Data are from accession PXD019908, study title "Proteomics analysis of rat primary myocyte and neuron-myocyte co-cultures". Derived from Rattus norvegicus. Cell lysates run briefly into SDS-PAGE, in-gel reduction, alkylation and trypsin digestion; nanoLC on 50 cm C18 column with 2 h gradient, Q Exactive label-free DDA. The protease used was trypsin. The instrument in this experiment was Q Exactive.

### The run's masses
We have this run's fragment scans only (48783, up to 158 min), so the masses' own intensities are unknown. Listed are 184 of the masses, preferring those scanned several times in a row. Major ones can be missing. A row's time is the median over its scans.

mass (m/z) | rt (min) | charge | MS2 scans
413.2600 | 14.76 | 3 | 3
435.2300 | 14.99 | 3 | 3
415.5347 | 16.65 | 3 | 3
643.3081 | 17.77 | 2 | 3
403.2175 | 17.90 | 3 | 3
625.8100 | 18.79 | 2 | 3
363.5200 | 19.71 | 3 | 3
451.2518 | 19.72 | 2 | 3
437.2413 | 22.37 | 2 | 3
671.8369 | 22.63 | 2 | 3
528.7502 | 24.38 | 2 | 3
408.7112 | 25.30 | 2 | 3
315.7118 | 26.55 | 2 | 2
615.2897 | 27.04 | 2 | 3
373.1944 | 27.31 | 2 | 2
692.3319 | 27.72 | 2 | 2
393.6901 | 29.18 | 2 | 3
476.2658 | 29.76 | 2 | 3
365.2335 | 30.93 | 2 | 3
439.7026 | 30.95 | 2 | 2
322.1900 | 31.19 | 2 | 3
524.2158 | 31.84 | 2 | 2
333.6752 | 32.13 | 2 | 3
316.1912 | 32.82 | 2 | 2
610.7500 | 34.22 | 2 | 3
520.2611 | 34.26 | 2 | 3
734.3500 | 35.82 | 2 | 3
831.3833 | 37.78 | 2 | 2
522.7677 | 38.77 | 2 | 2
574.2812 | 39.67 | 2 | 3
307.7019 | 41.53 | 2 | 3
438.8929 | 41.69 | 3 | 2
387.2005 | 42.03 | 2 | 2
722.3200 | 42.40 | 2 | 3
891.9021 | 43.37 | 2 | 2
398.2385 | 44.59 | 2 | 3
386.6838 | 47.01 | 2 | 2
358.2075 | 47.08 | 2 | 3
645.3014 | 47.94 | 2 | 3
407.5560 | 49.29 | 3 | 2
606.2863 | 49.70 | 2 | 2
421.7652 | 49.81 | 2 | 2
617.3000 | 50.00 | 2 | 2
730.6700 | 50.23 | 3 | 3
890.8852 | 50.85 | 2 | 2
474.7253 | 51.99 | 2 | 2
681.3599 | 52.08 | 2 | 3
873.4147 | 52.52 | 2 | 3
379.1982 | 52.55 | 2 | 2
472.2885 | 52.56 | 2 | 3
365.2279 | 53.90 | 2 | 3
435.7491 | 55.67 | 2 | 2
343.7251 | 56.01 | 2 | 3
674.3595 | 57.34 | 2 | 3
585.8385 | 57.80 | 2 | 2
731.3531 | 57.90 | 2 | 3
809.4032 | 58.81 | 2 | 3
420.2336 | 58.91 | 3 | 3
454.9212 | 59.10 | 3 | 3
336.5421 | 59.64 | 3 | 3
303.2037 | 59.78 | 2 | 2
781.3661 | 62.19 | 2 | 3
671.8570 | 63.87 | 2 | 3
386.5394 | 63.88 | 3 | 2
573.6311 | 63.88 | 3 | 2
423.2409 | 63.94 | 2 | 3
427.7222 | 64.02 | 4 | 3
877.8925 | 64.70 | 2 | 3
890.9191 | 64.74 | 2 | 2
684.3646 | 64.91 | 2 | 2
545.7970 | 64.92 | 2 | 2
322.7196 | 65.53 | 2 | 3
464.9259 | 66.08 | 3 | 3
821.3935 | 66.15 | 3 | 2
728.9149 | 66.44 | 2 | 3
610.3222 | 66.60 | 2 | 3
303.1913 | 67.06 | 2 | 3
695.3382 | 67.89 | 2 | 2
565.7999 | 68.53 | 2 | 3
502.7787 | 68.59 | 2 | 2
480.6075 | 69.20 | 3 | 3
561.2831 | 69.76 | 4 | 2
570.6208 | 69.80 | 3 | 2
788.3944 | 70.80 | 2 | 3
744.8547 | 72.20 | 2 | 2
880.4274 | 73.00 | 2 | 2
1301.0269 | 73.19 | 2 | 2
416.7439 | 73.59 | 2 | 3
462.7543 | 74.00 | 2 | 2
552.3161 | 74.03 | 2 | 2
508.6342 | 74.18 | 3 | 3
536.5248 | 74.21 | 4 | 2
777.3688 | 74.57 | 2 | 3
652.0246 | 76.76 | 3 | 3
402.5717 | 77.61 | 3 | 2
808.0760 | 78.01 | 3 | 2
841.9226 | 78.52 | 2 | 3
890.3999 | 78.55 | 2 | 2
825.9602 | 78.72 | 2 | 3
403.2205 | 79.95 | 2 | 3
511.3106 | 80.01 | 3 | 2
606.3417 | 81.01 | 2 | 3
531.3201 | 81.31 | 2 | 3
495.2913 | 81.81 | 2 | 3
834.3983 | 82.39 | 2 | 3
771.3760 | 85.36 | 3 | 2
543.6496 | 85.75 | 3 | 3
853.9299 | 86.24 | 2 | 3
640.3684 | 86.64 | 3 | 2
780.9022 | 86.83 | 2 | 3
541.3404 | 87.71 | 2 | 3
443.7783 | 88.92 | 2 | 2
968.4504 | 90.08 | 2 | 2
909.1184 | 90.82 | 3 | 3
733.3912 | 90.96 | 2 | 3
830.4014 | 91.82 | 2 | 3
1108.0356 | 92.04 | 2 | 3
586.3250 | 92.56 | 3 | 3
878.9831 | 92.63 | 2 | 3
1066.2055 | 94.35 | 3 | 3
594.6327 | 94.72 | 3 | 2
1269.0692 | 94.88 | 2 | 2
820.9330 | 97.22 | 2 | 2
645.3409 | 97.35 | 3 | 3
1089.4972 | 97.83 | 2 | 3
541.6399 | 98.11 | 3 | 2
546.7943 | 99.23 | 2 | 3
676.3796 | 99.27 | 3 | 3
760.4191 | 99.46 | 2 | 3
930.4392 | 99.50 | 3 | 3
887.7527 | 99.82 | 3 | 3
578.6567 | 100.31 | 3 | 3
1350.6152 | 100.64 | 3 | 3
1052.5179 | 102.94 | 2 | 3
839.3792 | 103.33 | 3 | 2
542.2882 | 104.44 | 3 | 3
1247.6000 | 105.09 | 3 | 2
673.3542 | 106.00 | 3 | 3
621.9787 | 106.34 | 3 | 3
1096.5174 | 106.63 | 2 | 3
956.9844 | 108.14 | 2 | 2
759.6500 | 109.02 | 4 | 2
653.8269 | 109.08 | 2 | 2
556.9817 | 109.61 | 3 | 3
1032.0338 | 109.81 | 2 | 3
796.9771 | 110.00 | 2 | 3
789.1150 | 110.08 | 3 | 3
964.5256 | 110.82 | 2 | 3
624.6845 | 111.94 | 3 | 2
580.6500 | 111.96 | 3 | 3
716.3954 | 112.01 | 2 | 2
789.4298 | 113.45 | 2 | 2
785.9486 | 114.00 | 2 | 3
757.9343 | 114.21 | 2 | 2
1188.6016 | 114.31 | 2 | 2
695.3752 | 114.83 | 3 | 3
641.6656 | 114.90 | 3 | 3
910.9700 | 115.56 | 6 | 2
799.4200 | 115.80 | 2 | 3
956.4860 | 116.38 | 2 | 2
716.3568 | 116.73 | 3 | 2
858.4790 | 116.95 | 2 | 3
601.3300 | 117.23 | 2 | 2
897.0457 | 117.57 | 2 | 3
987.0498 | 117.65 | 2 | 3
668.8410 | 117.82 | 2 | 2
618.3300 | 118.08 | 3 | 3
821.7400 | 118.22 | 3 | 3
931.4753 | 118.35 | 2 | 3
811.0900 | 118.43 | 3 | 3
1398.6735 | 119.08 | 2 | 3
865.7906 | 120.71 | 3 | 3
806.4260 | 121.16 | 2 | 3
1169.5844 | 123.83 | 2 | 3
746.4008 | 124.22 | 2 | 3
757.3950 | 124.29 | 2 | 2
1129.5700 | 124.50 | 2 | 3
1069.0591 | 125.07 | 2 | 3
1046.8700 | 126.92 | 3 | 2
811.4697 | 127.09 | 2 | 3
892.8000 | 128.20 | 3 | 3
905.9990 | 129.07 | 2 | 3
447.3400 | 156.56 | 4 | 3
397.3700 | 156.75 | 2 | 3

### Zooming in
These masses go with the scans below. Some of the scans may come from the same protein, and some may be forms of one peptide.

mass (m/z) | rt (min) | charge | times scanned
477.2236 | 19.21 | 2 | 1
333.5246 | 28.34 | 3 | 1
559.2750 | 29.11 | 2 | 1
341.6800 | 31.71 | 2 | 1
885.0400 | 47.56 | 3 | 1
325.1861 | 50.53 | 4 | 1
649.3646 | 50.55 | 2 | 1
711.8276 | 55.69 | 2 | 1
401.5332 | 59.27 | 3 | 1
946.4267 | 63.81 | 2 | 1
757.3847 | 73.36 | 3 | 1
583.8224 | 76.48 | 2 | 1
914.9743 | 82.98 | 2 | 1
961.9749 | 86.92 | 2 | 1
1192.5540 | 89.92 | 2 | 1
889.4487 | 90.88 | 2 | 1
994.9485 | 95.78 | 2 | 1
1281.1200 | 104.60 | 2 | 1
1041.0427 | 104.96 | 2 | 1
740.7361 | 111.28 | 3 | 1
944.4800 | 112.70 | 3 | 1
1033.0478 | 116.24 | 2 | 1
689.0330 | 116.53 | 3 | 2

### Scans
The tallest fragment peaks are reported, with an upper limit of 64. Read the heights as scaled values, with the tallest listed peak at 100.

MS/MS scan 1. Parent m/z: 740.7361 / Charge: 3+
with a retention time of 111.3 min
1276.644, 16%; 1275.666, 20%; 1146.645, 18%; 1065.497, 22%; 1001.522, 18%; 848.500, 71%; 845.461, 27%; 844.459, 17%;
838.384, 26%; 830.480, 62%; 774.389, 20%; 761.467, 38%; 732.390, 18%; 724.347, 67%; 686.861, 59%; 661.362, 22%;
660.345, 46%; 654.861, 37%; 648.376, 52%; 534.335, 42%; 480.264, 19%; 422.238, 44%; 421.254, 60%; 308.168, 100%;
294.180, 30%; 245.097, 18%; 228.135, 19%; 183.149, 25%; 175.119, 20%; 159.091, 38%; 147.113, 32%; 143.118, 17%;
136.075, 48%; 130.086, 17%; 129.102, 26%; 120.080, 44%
Putative peptide: VAHILNLSPPLNLNPM[+15.9949]WFK [near certain]
Peaks accounted for:
| m/z | ion |
|---|---|
| 147.11 | y1 |
| 294.18 | y2 |
| 480.26 | y3 |
| 724.35 | y5 |
| 838.38 | y6 |
| 1065.50 | y8 |
| 1275.67 | y10 |
| 686.86 | y11^2 |
| 308.17 | b3 |
| 421.25 | b4 |
| 534.34 | b5 |
| 648.38 | b6 |
| 761.47 | b7 |
| 848.50 | b8 |
| 129.10 | y1-H2O |
| 130.09 | y1-NH3 |
| 660.35 | y5-CH4SO |
| 774.39 | y6-CH4SO |
| 1001.52 | y8-CH4SO |
| 654.86 | y11-CH4SO^2 |
| 830.48 | b8-H2O |
| 143.12 | a2 |
| 228.14 | int(LN) |
| 245.10 | int(PM[+15.9949]) |
| 422.24 | int(PPLN) |
| 120.08 | immonium F |
| 159.09 | immonium W |

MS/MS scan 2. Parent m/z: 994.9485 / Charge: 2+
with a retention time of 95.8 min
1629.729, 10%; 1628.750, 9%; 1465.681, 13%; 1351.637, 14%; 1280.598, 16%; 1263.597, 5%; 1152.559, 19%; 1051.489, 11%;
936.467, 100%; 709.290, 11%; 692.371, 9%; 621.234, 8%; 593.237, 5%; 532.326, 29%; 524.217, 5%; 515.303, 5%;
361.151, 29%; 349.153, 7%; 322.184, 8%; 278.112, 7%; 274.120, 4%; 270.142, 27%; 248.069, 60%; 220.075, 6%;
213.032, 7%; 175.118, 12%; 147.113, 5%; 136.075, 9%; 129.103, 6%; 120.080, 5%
Putative peptide: SC[+57.0215]IYNAQTDPFC[+57.0215]PIFR [near certain]
Peaks accounted for:
| m/z | ion |
|---|---|
| 175.12 | y1 |
| 322.18 | y2 |
| 532.33 | y4 |
| 936.47 | y7 |
| 1051.49 | y8 |
| 1152.56 | y9 |
| 1280.60 | y10 |
| 1351.64 | y11 |
| 1465.68 | y12 |
| 1628.75 | y13 |
| 248.07 | b2 |
| 361.15 | b3 |
| 524.22 | b4 |
| 709.29 | b6 |
| 515.30 | y4-NH3 |
| 1263.60 | y10-NH3 |
| 621.23 | b5-NH3 |
| 220.08 | a2 |
| 274.12 | int(C[+57.0215]I) |
| 278.11 | int(YN) |
| 120.08 | immonium F |
| 136.08 | immonium Y |

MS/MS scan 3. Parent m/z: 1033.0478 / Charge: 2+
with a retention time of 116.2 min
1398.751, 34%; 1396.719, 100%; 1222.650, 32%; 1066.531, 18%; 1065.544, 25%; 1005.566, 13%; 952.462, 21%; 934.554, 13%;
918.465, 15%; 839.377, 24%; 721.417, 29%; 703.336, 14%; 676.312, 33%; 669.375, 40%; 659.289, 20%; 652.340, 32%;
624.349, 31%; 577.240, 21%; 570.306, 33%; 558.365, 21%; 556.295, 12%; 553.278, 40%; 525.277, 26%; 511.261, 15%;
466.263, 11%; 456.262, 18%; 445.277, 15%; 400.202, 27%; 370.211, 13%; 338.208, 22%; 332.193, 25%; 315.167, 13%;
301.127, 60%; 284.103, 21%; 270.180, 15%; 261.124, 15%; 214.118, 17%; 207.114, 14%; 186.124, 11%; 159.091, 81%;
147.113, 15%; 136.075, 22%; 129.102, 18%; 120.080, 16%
Putative peptide: VGIWNVPYMANVYLIQGK [near certain]
Peaks accounted for:
| m/z | ion |
|---|---|
| 147.11 | y1 |
| 332.19 | y3 |
| 445.28 | y4 |
| 558.37 | y5 |
| 721.42 | y6 |
| 1005.57 | y9 |
| 1396.72 | y12 |
| 270.18 | b3 |
| 456.26 | b4 |
| 570.31 | b5 |
| 669.38 | b6 |
| 186.12 | y2-H2O |
| 315.17 | y3-NH3 |
| 553.28 | b5-NH3 |
| 652.34 | b6-NH3 |
| 129.10 | a2 |
| 214.12 | int(NV) |
| 261.12 | int(PY) |
| 301.13 | int(WN) |
| 577.24 | int(PYMAN) |
| 676.31 | int(PYMANV) |
| 136.08 | immonium Y |
| 159.09 | immonium W |

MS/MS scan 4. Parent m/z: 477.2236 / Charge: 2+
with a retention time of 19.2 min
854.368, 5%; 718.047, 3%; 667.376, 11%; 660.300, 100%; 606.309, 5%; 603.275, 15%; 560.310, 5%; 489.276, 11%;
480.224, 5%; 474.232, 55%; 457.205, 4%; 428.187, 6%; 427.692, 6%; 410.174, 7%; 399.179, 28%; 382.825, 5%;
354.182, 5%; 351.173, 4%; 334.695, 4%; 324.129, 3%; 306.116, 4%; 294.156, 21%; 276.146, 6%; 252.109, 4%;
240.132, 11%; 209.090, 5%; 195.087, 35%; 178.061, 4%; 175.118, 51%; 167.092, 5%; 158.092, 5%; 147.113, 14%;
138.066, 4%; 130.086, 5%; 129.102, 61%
Putative peptide: VGHGEPSDR [near certain]
Peaks accounted for:
| m/z | ion |
|---|---|
| 175.12 | y1 |
| 474.23 | y4 |
| 603.28 | y5 |
| 660.30 | y6 |
| 399.18 | y7^2 |
| 854.37 | y8 |
| 427.69 | y8^2 |
| 294.16 | b3 |
| 351.17 | b4 |
| 480.22 | b5 |
| 158.09 | y1-NH3 |
| 457.21 | y4-NH3 |
| 276.15 | b3-H2O |
| 129.10 | a2 |
| 167.09 | int(GH-CO) |
| 195.09 | int(GH) |
| 252.11 | int(GHG) |
| 324.13 | int(HGE) |

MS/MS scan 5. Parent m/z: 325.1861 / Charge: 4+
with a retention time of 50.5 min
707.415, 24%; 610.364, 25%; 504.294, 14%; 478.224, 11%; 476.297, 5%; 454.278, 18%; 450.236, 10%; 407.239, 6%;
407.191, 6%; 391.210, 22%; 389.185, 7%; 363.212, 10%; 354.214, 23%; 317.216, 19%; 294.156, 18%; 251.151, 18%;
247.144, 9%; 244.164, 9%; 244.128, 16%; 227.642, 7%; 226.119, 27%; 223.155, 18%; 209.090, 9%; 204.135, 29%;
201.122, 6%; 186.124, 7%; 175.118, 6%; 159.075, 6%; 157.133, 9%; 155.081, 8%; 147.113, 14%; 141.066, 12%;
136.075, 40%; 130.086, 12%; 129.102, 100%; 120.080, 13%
Putative peptide: LADKYPGVHIGK [near certain]
Peaks accounted for:
| m/z | ion |
|---|---|
| 147.11 | y1 |
| 204.14 | y2 |
| 317.22 | y3 |
| 454.28 | y4 |
| 227.64 | y4^2 |
| 610.36 | y6 |
| 707.42 | y7 |
| 354.21 | y7^2 |
| 129.10 | y1-H2O |
| 130.09 | y1-NH3 |
| 186.12 | y2-H2O |
| 157.13 | a2 |
| 294.16 | int(GVH) |
| 391.21 | int(PGVH) |
| 407.19 | int(DKY) |
| 407.24 | int(GVHI) |
| 504.29 | int(PGVHI) |
| 136.08 | immonium Y |

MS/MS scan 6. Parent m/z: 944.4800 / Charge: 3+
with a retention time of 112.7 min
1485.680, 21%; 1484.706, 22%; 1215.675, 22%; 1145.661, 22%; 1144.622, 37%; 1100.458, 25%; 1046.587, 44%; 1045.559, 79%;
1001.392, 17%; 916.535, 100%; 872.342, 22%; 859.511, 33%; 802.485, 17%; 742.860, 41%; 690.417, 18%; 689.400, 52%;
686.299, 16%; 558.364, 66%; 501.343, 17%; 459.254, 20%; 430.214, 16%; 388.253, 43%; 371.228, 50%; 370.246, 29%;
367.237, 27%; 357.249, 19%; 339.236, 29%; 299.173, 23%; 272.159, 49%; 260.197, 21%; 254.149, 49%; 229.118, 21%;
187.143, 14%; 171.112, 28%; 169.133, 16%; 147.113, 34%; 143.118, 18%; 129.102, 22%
Putative peptide: LGTIVEDAGHSFQEMAVEGGIMGIQIK at M+1 [near certain]
Peaks accounted for:
| m/z | ion |
|---|---|
| 147.11 | y1 |
| 260.20 | y2 |
| 388.25 | y3 |
| 501.34 | y4 |
| 558.36 | y5 |
| 689.40 | y6 |
| 802.49 | y7 |
| 859.51 | y8 |
| 916.54 | y9 |
| 1045.56 | y10 |
| 1144.62 | y11 |
| 1215.68 | y12 |
| 171.11 | b2 |
| 272.16 | b3 |
| 1484.71 | b14 |
| 742.86 | b14^2 |
| 129.10 | y1-H2O |
| 370.25 | y3-H2O |
| 371.23 | y3-NH3 |
| 254.15 | b3-H2O |
| 367.24 | b4-H2O |
| 143.12 | a2 |
| 229.12 | int(VE) |
| 299.17 | int(GIQ) |
| 430.21 | int(MGIQ) |

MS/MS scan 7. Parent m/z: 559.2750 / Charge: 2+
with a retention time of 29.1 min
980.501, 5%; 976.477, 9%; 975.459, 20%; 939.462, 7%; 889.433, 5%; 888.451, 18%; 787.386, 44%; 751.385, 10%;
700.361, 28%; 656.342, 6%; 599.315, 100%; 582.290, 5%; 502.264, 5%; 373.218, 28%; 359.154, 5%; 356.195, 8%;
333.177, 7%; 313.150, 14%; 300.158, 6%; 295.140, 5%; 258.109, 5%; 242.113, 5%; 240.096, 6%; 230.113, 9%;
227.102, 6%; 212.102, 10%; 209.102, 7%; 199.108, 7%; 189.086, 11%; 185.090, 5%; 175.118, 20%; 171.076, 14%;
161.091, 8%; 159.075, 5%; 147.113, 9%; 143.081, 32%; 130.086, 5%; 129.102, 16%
Putative peptide: AASTSTPEPTR [near certain]
Peaks accounted for:
| m/z | ion |
|---|---|
| 175.12 | y1 |
| 373.22 | y3 |
| 502.26 | y4 |
| 599.32 | y5 |
| 300.16 | y5^2 |
| 700.36 | y6 |
| 787.39 | y7 |
| 888.45 | y8 |
| 975.46 | y9 |
| 143.08 | b2 |
| 230.11 | b3 |
| 356.20 | y3-NH3 |
| 582.29 | y5-NH3 |
| 212.10 | b3-H2O |
| 313.15 | b4-H2O |
| 159.08 | int(AS) |
| 161.09 | int(ST-CO) |
| 171.08 | int(ST-H2O) |
| 189.09 | int(ST) |
| 199.11 | int(TP) |
| 227.10 | int(PE) |

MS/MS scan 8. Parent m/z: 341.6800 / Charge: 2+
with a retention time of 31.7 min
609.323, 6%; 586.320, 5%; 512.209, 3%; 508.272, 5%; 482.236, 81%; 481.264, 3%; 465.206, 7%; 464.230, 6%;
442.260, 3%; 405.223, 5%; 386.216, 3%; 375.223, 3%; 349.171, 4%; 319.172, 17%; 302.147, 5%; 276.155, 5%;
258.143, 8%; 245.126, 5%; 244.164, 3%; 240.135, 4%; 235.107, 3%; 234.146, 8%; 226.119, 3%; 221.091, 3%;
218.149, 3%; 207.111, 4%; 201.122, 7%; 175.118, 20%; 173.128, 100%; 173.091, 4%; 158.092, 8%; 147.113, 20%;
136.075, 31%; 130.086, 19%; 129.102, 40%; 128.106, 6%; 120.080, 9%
Putative peptide: unidentified

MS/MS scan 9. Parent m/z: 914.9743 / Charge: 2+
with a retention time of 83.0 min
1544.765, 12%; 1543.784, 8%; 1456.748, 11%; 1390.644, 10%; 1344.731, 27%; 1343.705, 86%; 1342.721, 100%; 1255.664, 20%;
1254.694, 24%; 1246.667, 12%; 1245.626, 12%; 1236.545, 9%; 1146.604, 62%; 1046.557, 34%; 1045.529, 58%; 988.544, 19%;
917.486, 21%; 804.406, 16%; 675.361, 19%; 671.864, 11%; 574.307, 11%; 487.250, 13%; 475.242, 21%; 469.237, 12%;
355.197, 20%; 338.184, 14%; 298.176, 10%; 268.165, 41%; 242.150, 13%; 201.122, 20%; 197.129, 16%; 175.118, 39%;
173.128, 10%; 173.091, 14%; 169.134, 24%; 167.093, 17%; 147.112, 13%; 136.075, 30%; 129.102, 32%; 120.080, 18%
Putative peptide: ATISNPVTGALETVHYR [near certain]
Peaks accounted for:
| m/z | ion |
|---|---|
| 175.12 | y1 |
| 338.18 | y2 |
| 475.24 | y3 |
| 574.31 | y4 |
| 675.36 | y5 |
| 804.41 | y6 |
| 917.49 | y7 |
| 1045.53 | y9 |
| 1146.60 | y10 |
| 1342.72 | y12 |
| 671.86 | y12^2 |
| 1456.75 | y13 |
| 1543.78 | y14 |
| 173.09 | b2 |
| 487.25 | b5 |
| 1255.66 | b13 |
| 268.17 | b3-H2O |
| 355.20 | b4-H2O |
| 469.24 | b5-H2O |
| 169.13 | int(PV-CO) |
| 173.13 | int(IS-CO) |
| 197.13 | int(PV) |
| 201.12 | int(IS) |
| 242.15 | int(GAL) |
| 298.18 | int(PVT) |
| 136.08 | immonium Y |

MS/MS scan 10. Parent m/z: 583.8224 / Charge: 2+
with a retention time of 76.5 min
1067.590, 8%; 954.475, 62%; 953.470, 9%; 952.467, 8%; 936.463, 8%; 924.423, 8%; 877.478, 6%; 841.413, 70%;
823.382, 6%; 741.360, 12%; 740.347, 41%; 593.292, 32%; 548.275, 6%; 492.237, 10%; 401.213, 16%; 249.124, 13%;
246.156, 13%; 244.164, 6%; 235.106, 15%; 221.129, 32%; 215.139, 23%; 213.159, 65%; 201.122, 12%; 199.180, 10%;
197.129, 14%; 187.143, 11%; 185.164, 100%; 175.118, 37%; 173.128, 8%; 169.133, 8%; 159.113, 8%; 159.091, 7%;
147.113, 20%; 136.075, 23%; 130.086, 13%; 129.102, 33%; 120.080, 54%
Putative peptide: VLLTFTTSER [near certain]
Peaks accounted for:
| m/z | ion |
|---|---|
| 175.12 | y1 |
| 492.24 | y4 |
| 593.29 | y5 |
| 740.35 | y6 |
| 841.41 | y7 |
| 954.48 | y8 |
| 1067.59 | y9 |
| 213.16 | b2 |
| 823.38 | y7-H2O |
| 936.46 | y8-H2O |
| 185.16 | a2 |
| 187.14 | int(LT-CO) |
| 197.13 | int(LT-H2O) |
| 215.14 | int(LT) |
| 221.13 | int(TF-CO) |
| 249.12 | int(TF) |
| 120.08 | immonium F |

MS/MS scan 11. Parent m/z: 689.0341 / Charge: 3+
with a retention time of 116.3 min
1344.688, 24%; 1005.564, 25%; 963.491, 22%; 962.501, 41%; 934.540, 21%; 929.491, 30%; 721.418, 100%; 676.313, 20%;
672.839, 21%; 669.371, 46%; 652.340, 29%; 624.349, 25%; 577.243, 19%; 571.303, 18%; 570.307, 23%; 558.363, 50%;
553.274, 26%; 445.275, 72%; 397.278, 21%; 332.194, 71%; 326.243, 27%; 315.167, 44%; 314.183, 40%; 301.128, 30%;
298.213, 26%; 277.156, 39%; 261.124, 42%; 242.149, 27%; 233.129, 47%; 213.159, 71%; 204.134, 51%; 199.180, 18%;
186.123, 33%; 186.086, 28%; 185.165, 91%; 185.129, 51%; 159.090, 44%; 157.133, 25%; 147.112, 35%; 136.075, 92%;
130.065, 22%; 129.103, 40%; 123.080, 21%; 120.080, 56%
Same neutral mass as scan 3, at another charge and at about the same time. Recurring here: that scan's b5, b6, y1, y3, y4, y5, y6 and y9.
Putative peptide: VGIWNVPYMANVYLIQGK [near certain]
Peaks accounted for:
| m/z | ion |
|---|---|
| 147.11 | y1 |
| 204.13 | y2 |
| 332.19 | y3 |
| 445.28 | y4 |
| 558.36 | y5 |
| 721.42 | y6 |
| 934.54 | y8 |
| 1005.56 | y9 |
| 570.31 | b5 |
| 669.37 | b6 |
| 929.49 | b8 |
| 1344.69 | b12 |
| 186.12 | y2-H2O |
| 314.18 | y3-H2O |
| 315.17 | y3-NH3 |
| 553.27 | b5-NH3 |
| 652.34 | b6-NH3 |
| 129.10 | a2 |
| 186.09 | int(AN) |
| 233.13 | int(PY-CO) |
| 242.15 | int(IQ) |
| 261.12 | int(PY) |
| 277.16 | int(YL) |
| 301.13 | int(WN) |
| 577.24 | int(PYMAN) |
| 676.31 | int(PYMANV) |
| 136.08 | immonium Y |
| 159.09 | immonium W |

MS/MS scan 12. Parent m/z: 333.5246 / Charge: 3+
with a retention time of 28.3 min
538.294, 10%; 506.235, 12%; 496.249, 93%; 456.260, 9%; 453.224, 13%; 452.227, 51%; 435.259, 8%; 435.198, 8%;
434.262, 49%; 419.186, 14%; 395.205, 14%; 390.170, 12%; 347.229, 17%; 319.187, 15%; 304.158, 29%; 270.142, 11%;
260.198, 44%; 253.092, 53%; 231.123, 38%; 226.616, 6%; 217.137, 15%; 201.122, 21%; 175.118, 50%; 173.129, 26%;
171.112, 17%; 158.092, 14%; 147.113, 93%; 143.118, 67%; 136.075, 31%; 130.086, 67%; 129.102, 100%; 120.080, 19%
Putative peptide: AKHDISSIK [near certain]
Peaks accounted for:
| m/z | ion |
|---|---|
| 147.11 | y1 |
| 260.20 | y2 |
| 347.23 | y3 |
| 434.26 | y4 |
| 452.23 | b4 |
| 226.62 | b4^2 |
| 129.10 | y1-H2O |
| 130.09 | y1-NH3 |
| 319.19 | b3-H2O |
| 435.20 | b4-NH3 |

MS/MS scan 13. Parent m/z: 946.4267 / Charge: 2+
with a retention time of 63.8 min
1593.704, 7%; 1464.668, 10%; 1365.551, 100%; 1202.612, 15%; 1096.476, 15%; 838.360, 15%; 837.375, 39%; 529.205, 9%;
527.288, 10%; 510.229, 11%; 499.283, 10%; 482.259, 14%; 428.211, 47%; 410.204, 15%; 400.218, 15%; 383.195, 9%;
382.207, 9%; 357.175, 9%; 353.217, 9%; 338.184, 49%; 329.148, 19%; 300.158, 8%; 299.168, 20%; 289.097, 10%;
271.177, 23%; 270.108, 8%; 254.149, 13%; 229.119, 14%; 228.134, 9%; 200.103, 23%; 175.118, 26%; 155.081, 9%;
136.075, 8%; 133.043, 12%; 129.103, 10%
Putative peptide: AGAVEVPGDC[+57.0215]VPTEGDYR [near certain]
Peaks accounted for:
| m/z | ion |
|---|---|
| 175.12 | y1 |
| 338.18 | y2 |
| 510.23 | y4 |
| 837.38 | y7 |
| 1096.48 | y9 |
| 1365.55 | y12 |
| 1464.67 | y13 |
| 1593.70 | y14 |
| 200.10 | b3 |
| 299.17 | b4 |
| 428.21 | b5 |
| 527.29 | b6 |
| 838.36 | y15-NH3^2 |
| 410.20 | b5-H2O |
| 271.18 | a4 |
| 400.22 | a5 |
| 155.08 | int(PG) |
| 228.13 | int(GAV) |
| 229.12 | int(VE) |
| 254.15 | int(VPG) |
| 270.11 | int(PGD) |
| 300.16 | int(AVE) |
| 357.18 | int(GAVE) |
| 383.20 | int(EVPG) |
| 529.21 | int(PGDC[+57.0215]V) |
| 133.04 | immonium C(cam) |
| 136.08 | immonium Y |

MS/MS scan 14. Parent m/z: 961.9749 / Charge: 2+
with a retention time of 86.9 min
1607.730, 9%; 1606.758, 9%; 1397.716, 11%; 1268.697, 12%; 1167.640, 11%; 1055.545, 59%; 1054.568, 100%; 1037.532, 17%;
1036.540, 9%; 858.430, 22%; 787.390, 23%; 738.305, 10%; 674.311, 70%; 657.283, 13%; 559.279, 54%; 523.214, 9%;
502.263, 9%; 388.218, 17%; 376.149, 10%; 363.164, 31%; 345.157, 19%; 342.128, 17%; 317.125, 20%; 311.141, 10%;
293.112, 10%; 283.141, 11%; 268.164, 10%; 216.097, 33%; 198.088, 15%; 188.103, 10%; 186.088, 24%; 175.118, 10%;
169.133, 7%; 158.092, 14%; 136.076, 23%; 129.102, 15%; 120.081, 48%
Putative peptide: NTFYETLPVAIN[+0.9840]GNGPSK [very likely]
Peaks accounted for:
| m/z | ion |
|---|---|
| 388.22 | y4 |
| 502.26 | y5 |
| 559.28 | y6 |
| 674.31 | y7 |
| 787.39 | y8 |
| 858.43 | y9 |
| 1054.57 | y11 |
| 1167.64 | y12 |
| 1268.70 | y13 |
| 1397.72 | y14 |
| 216.10 | b2 |
| 363.16 | b3 |
| 129.10 | y1-H2O |
| 657.28 | y7-NH3 |
| 1036.54 | y11-H2O |
| 1037.53 | y11-NH3 |
| 198.09 | b2-H2O |
| 345.16 | b3-H2O |
| 738.31 | b6-H2O |
| 188.10 | a2 |
| 268.16 | int(PVA) |
| 293.11 | int(YE) |
| 120.08 | immonium F |
| 136.08 | immonium Y |

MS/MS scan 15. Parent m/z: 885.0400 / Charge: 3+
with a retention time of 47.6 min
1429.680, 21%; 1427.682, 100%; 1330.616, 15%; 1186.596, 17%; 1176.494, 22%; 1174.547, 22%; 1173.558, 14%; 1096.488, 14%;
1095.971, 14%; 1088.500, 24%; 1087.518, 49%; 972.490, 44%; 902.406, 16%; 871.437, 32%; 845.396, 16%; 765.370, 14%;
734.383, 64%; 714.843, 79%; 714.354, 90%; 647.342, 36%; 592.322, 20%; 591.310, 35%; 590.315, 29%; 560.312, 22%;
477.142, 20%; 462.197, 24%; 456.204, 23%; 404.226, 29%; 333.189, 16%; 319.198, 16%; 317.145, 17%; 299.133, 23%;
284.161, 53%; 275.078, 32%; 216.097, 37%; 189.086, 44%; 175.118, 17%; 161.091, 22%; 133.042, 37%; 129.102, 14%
Putative peptide: TSIC[+57.0215]NSDADC[+57.0215]TPGSVDTHSSGVATGR at M+1 [likely]; or TSIC[+57.0215]N[+0.9840]SDADC[+57.0215]TPGSVDTHSSGVATGR [long shot]
Deamidation and a 13C precursor both add about 1 Da.
Peaks accounted for (first sequence):
| m/z | ion |
|---|---|
| 175.12 | y1 |
| 333.19 | y3 |
| 404.23 | y4 |
| 560.31 | y6 |
| 647.34 | y7 |
| 734.38 | y8 |
| 871.44 | y9 |
| 972.49 | y10 |
| 1087.52 | y11 |
| 1186.60 | y12 |
| 1330.62 | y14 |
| 1427.68 | y15 |
| 714.35 | y15^2 |
| 902.41 | y18^2 |
| 1095.97 | y22^2 |
| 189.09 | b2 |
| 462.20 | b4 |
| 284.16 | b3-H2O |
| 161.09 | a2 |
| 477.14 | int(C[+57.0215]NSD) |
| 133.04 | immonium C(cam) |

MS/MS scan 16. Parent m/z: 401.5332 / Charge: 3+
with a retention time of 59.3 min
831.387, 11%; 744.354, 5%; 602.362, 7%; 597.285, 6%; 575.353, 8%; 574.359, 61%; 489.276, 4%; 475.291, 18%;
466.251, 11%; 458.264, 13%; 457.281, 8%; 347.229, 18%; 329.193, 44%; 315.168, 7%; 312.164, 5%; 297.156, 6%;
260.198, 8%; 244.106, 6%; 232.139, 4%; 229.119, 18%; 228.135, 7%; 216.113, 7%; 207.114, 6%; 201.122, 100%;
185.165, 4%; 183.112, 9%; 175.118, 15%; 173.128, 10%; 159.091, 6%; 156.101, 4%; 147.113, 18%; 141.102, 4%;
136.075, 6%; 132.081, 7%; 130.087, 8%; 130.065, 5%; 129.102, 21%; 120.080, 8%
Putative peptide: KGWSFMHPGR [near certain]
Peaks accounted for:
| m/z | ion |
|---|---|
| 175.12 | y1 |
| 232.14 | y2 |
| 329.19 | y3 |
| 466.25 | y4 |
| 597.29 | y5 |
| 744.35 | y6 |
| 831.39 | y7 |
| 312.16 | y3-NH3 |
| 120.08 | immonium F |
| 159.09 | immonium W |

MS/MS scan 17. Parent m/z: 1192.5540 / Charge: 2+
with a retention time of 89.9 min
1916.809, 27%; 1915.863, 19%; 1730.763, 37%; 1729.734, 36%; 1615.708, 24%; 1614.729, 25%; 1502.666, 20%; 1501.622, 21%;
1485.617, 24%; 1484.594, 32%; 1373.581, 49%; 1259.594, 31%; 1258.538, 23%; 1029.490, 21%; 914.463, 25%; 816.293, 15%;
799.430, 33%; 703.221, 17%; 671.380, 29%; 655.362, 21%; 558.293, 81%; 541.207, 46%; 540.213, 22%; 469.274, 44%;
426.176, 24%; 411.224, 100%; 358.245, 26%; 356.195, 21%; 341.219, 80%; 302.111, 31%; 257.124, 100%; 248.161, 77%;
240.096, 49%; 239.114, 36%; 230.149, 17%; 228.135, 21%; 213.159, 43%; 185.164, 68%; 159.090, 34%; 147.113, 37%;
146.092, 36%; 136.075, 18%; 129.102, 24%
Putative peptide: LVQQWDLQDNDDDQLFYTK [near certain]
Peaks accounted for:
| m/z | ion |
|---|---|
| 147.11 | y1 |
| 248.16 | y2 |
| 411.22 | y3 |
| 558.29 | y4 |
| 671.38 | y5 |
| 799.43 | y6 |
| 914.46 | y7 |
| 1029.49 | y8 |
| 1258.54 | y10 |
| 1373.58 | y11 |
| 1501.62 | y12 |
| 1614.73 | y13 |
| 1729.73 | y14 |
| 1915.86 | y15 |
| 213.16 | b2 |
| 341.22 | b3 |
| 469.27 | b4 |
| 655.36 | b5 |
| 129.10 | y1-H2O |
| 230.15 | y2-H2O |
| 1484.59 | y12-NH3 |
| 185.16 | a2 |
| 228.14 | int(VQ) |
| 257.12 | int(QQ) |
| 356.20 | int(VQQ) |
| 136.08 | immonium Y |
| 159.09 | immonium W |

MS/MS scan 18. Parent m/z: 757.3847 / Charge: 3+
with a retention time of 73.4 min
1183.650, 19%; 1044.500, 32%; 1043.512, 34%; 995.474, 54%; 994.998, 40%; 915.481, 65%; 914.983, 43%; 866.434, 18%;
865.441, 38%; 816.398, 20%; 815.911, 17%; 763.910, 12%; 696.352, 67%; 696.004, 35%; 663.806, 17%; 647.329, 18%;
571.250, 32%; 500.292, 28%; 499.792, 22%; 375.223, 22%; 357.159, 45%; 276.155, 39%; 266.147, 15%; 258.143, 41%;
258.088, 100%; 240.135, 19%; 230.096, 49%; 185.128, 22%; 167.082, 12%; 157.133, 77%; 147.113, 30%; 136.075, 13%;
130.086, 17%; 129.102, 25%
Putative peptide: ALPC[+57.0215]VVDVRDEQQINSAVEK [very likely]
Peaks accounted for:
| m/z | ion |
|---|---|
| 147.11 | y1 |
| 276.16 | y2 |
| 375.22 | y3 |
| 647.33 | y6 |
| 815.91 | y14^2 |
| 865.44 | y15^2 |
| 914.98 | y16^2 |
| 995.00 | y17^2 |
| 1043.51 | y18^2 |
| 185.13 | b2 |
| 129.10 | y1-H2O |
| 130.09 | y1-NH3 |
| 258.14 | y2-H2O |
| 157.13 | a2 |
| 357.16 | int(PC[+57.0215]V) |
| 915.48 | y16^2+i |

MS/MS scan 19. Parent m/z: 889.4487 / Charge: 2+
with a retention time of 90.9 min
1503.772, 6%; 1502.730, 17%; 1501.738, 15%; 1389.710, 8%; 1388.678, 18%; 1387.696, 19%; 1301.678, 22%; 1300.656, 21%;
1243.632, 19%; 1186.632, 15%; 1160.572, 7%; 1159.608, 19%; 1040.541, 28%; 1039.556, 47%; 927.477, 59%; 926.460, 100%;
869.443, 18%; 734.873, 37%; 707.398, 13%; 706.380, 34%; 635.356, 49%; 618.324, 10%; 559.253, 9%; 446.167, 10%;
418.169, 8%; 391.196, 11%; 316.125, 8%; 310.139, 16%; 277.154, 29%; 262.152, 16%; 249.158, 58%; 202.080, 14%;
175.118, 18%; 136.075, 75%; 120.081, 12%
Putative peptide: YLNSGGFIGYAPYISR [near certain]
Peaks accounted for:
| m/z | ion |
|---|---|
| 175.12 | y1 |
| 262.15 | y2 |
| 635.36 | y5 |
| 706.38 | y6 |
| 869.44 | y7 |
| 926.46 | y8 |
| 1039.56 | y9 |
| 1186.63 | y10 |
| 1243.63 | y11 |
| 1300.66 | y12 |
| 1387.70 | y13 |
| 1501.74 | y14 |
| 277.15 | b2 |
| 391.20 | b3 |
| 618.32 | y5-NH3 |
| 249.16 | a2 |
| 202.08 | int(NS) |
| 316.13 | int(NSGG) |
| 120.08 | immonium F |
| 136.08 | immonium Y |
| 1502.73 | y14+i |

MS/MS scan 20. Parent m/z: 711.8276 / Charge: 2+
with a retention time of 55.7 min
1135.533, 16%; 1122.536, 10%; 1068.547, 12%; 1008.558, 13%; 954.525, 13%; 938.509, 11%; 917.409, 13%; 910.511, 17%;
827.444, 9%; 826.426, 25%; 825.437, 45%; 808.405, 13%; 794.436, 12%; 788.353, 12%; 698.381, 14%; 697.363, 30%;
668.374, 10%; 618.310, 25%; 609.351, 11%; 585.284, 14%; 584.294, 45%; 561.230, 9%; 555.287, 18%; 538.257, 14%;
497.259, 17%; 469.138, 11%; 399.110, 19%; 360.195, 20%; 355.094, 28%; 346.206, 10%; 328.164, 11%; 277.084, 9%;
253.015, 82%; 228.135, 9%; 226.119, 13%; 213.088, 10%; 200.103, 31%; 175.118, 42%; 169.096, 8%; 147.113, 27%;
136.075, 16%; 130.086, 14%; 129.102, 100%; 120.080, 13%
Putative peptide: none found

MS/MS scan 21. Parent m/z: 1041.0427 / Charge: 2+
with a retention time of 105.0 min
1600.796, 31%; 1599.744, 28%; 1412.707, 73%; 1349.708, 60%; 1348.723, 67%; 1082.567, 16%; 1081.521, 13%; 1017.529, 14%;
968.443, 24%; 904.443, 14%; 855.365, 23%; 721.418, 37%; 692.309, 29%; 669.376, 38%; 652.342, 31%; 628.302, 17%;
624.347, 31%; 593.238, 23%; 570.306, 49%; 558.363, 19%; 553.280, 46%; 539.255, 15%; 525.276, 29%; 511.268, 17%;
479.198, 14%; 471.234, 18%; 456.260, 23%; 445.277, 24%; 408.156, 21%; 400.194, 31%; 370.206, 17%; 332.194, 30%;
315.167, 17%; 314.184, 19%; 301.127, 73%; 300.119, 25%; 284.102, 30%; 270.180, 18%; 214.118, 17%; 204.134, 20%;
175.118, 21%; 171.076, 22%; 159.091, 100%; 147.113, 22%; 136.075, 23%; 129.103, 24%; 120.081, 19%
Against scan 3, this peptide measures about 15.99 Da heavier. The peaks in common include scan 3's b4, b5, b6, y1, y3, y4, y5 and y6. Shifted by that mass: scan 3's y12 to 1412.71.
Putative peptide: VGIWNVPYM[+15.9949]ANVYLIQGK [near certain]
Peaks accounted for:
| m/z | ion |
|---|---|
| 147.11 | y1 |
| 204.13 | y2 |
| 332.19 | y3 |
| 445.28 | y4 |
| 558.36 | y5 |
| 721.42 | y6 |
| 1412.71 | y12 |
| 270.18 | b3 |
| 456.26 | b4 |
| 570.31 | b5 |
| 669.38 | b6 |
| 314.18 | y3-H2O |
| 315.17 | y3-NH3 |
| 1348.72 | y12-CH4SO |
| 553.28 | b5-NH3 |
| 652.34 | b6-NH3 |
| 129.10 | a2 |
| 214.12 | int(NV) |
| 301.13 | int(WN) |
| 408.16 | int(PYM[+15.9949]) |
| 471.23 | int(GIWN) |
| 479.20 | int(PYM[+15.9949]A) |
| 593.24 | int(PYM[+15.9949]AN) |
| 692.31 | int(PYM[+15.9949]ANV) |
| 136.08 | immonium Y |
| 159.09 | immonium W |

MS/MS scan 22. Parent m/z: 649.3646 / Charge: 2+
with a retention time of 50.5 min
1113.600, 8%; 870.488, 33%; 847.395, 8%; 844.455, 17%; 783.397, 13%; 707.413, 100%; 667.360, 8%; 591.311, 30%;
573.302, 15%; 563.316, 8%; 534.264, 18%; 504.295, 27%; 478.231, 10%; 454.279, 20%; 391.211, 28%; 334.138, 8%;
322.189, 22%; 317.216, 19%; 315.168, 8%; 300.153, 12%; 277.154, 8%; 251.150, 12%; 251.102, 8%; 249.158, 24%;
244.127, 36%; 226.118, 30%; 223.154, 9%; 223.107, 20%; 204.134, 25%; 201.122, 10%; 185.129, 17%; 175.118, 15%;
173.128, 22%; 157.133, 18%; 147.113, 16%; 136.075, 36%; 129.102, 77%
The same neutral mass as scan 5, at another charge and at about the same time. The peaks in common include that scan's y1, y2, y3, y4 and y7.
Putative peptide: LADKYPGVHIGK [near certain]
Peaks accounted for:
| m/z | ion |
|---|---|
| 147.11 | y1 |
| 204.13 | y2 |
| 317.22 | y3 |
| 454.28 | y4 |
| 707.41 | y7 |
| 870.49 | y8 |
| 1113.60 | y10 |
| 185.13 | b2 |
| 300.15 | b3 |
| 591.31 | b5 |
| 844.46 | b8 |
| 129.10 | y1-H2O |
| 573.30 | b5-H2O |
| 157.13 | a2 |
| 563.32 | a5 |
| 223.15 | int(HI-CO) |
| 244.13 | int(DK) |
| 251.15 | int(HI) |
| 315.17 | int(ADK) |
| 391.21 | int(PGVH) |
| 478.23 | int(ADKY) |
| 504.30 | int(PGVHI) |
| 136.08 | immonium Y |

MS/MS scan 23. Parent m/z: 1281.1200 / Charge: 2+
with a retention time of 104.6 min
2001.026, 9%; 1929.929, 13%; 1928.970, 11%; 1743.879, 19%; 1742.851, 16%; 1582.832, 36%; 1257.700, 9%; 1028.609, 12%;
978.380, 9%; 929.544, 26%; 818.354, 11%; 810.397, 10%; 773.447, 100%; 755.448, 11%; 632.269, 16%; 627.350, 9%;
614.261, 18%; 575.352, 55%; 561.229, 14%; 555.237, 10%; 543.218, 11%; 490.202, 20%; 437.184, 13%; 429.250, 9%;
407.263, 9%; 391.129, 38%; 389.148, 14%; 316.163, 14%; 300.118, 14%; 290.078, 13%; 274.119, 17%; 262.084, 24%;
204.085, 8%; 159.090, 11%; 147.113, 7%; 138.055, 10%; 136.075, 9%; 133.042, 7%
Putative peptide: TC[+57.0215]EVAAWC[+57.0215]PVENDVGVPTPAFLK at M+1 [near certain]
Peaks accounted for:
| m/z | ion |
|---|---|
| 147.11 | y1 |
| 407.26 | y3 |
| 575.35 | y5 |
| 773.45 | y7 |
| 929.54 | y9 |
| 1028.61 | y10 |
| 1257.70 | y12 |
| 1582.83 | y15 |
| 1742.85 | y16 |
| 1928.97 | y17 |
| 262.08 | b2 |
| 391.13 | b3 |
| 490.20 | b4 |
| 561.23 | b5 |
| 632.27 | b6 |
| 818.35 | b7 |
| 978.38 | b8 |
| 755.45 | y7-H2O |
| 543.22 | b5-H2O |
| 614.26 | b6-H2O |
| 290.08 | int(C[+57.0215]E) |
| 316.16 | int(PAF) |
| 389.15 | int(C[+57.0215]EV) |
| 429.25 | int(PAFL) |
| 555.24 | int(PVEND) |
| 627.35 | int(PTPAFL) |
| 133.04 | immonium C(cam) |
| 159.09 | immonium W |

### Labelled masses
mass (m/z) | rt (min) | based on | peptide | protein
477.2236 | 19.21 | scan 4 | VGHGEPSDR | Hsdl2
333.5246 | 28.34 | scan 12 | AKHDISSIK | Plod2
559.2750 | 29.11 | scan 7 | AASTSTPEPTR | Enah
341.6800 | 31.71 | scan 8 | not assigned | -
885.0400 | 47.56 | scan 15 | TSIC[+57.0215]NSDADC[+57.0215]TPGSVDTHSSGVATGR at M+1 (uncertain) | P2rx4
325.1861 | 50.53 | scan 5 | LADKYPGVHIGK | Plod2
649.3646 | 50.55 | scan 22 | LADKYPGVHIGK | Plod2
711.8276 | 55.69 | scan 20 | not assigned | -
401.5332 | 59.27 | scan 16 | KGWSFMHPGR | Plod2
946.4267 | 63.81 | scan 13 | AGAVEVPGDC[+57.0215]VPTEGDYR | Obsl1
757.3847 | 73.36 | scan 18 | ALPC[+57.0215]VVDVRDEQQINSAVEK | Hsdl2
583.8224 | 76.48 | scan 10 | VLLTFTTSER | Obsl1
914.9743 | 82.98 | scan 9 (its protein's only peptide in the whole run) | ATISNPVTGALETVHYR | P4ha1 (rests on one peptide)
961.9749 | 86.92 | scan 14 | NTFYETLPVAIN[+0.9840]GNGPSK | Plod2
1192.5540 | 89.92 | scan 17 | LVQQWDLQDNDDDQLFYTK | Plod2 (or a close relative)
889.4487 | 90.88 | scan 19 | YLNSGGFIGYAPYISR | Plod2
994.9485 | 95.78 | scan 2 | SC[+57.0215]IYNAQTDPFC[+57.0215]PIFR | P2rx4
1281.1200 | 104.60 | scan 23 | TC[+57.0215]EVAAWC[+57.0215]PVENDVGVPTPAFLK at M+1 | P2rx4
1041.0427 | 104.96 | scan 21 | VGIWNVPYM[+15.9949]ANVYLIQGK | Plod2
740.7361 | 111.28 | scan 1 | VAHILNLSPPLNLNPM[+15.9949]WFK | Hsdl2
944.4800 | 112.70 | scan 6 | LGTIVEDAGHSFQEMAVEGGIMGIQIK at M+1 | P2rx4
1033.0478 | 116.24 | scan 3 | VGIWNVPYMANVYLIQGK | Plod2
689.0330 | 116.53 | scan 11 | VGIWNVPYMANVYLIQGK | Plod2

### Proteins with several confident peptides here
- Scans 1, 4 and 18: 3 peptides of Hydroxysteroid dehydrogenase-like protein 2 (Hsdl2, Q4V8F9). These scans cover residues 68-87, 145-163 and 462-470 of its 524 residues.
- Scans 2, 6, 15 and 23: 4 peptides of P2X purinoceptor 4 (P2rx4, P51577). These scans cover residues 123-148, 158-180 and 216-258 of its 388 residues.
- Scans 3, 5, 11, 12, 14, 16, 17, 19, 21 and 22: 7 peptides of Procollagen-lysine,2-oxoglutarate 5-dioxygenase 2 (Plod2, Q811A3). These scans cover residues 150-161, 163-197, 242-259, 350-358, 453-470 and 704-713 of its 737 residues. 1 of the peptides could also come from a close relative.
- Scans 10 and 13: 2 peptides of Obscurin-like protein 1 (Obsl1, D3ZZ80). These scans cover residues 572-589 and 724-733 of its 1805 residues.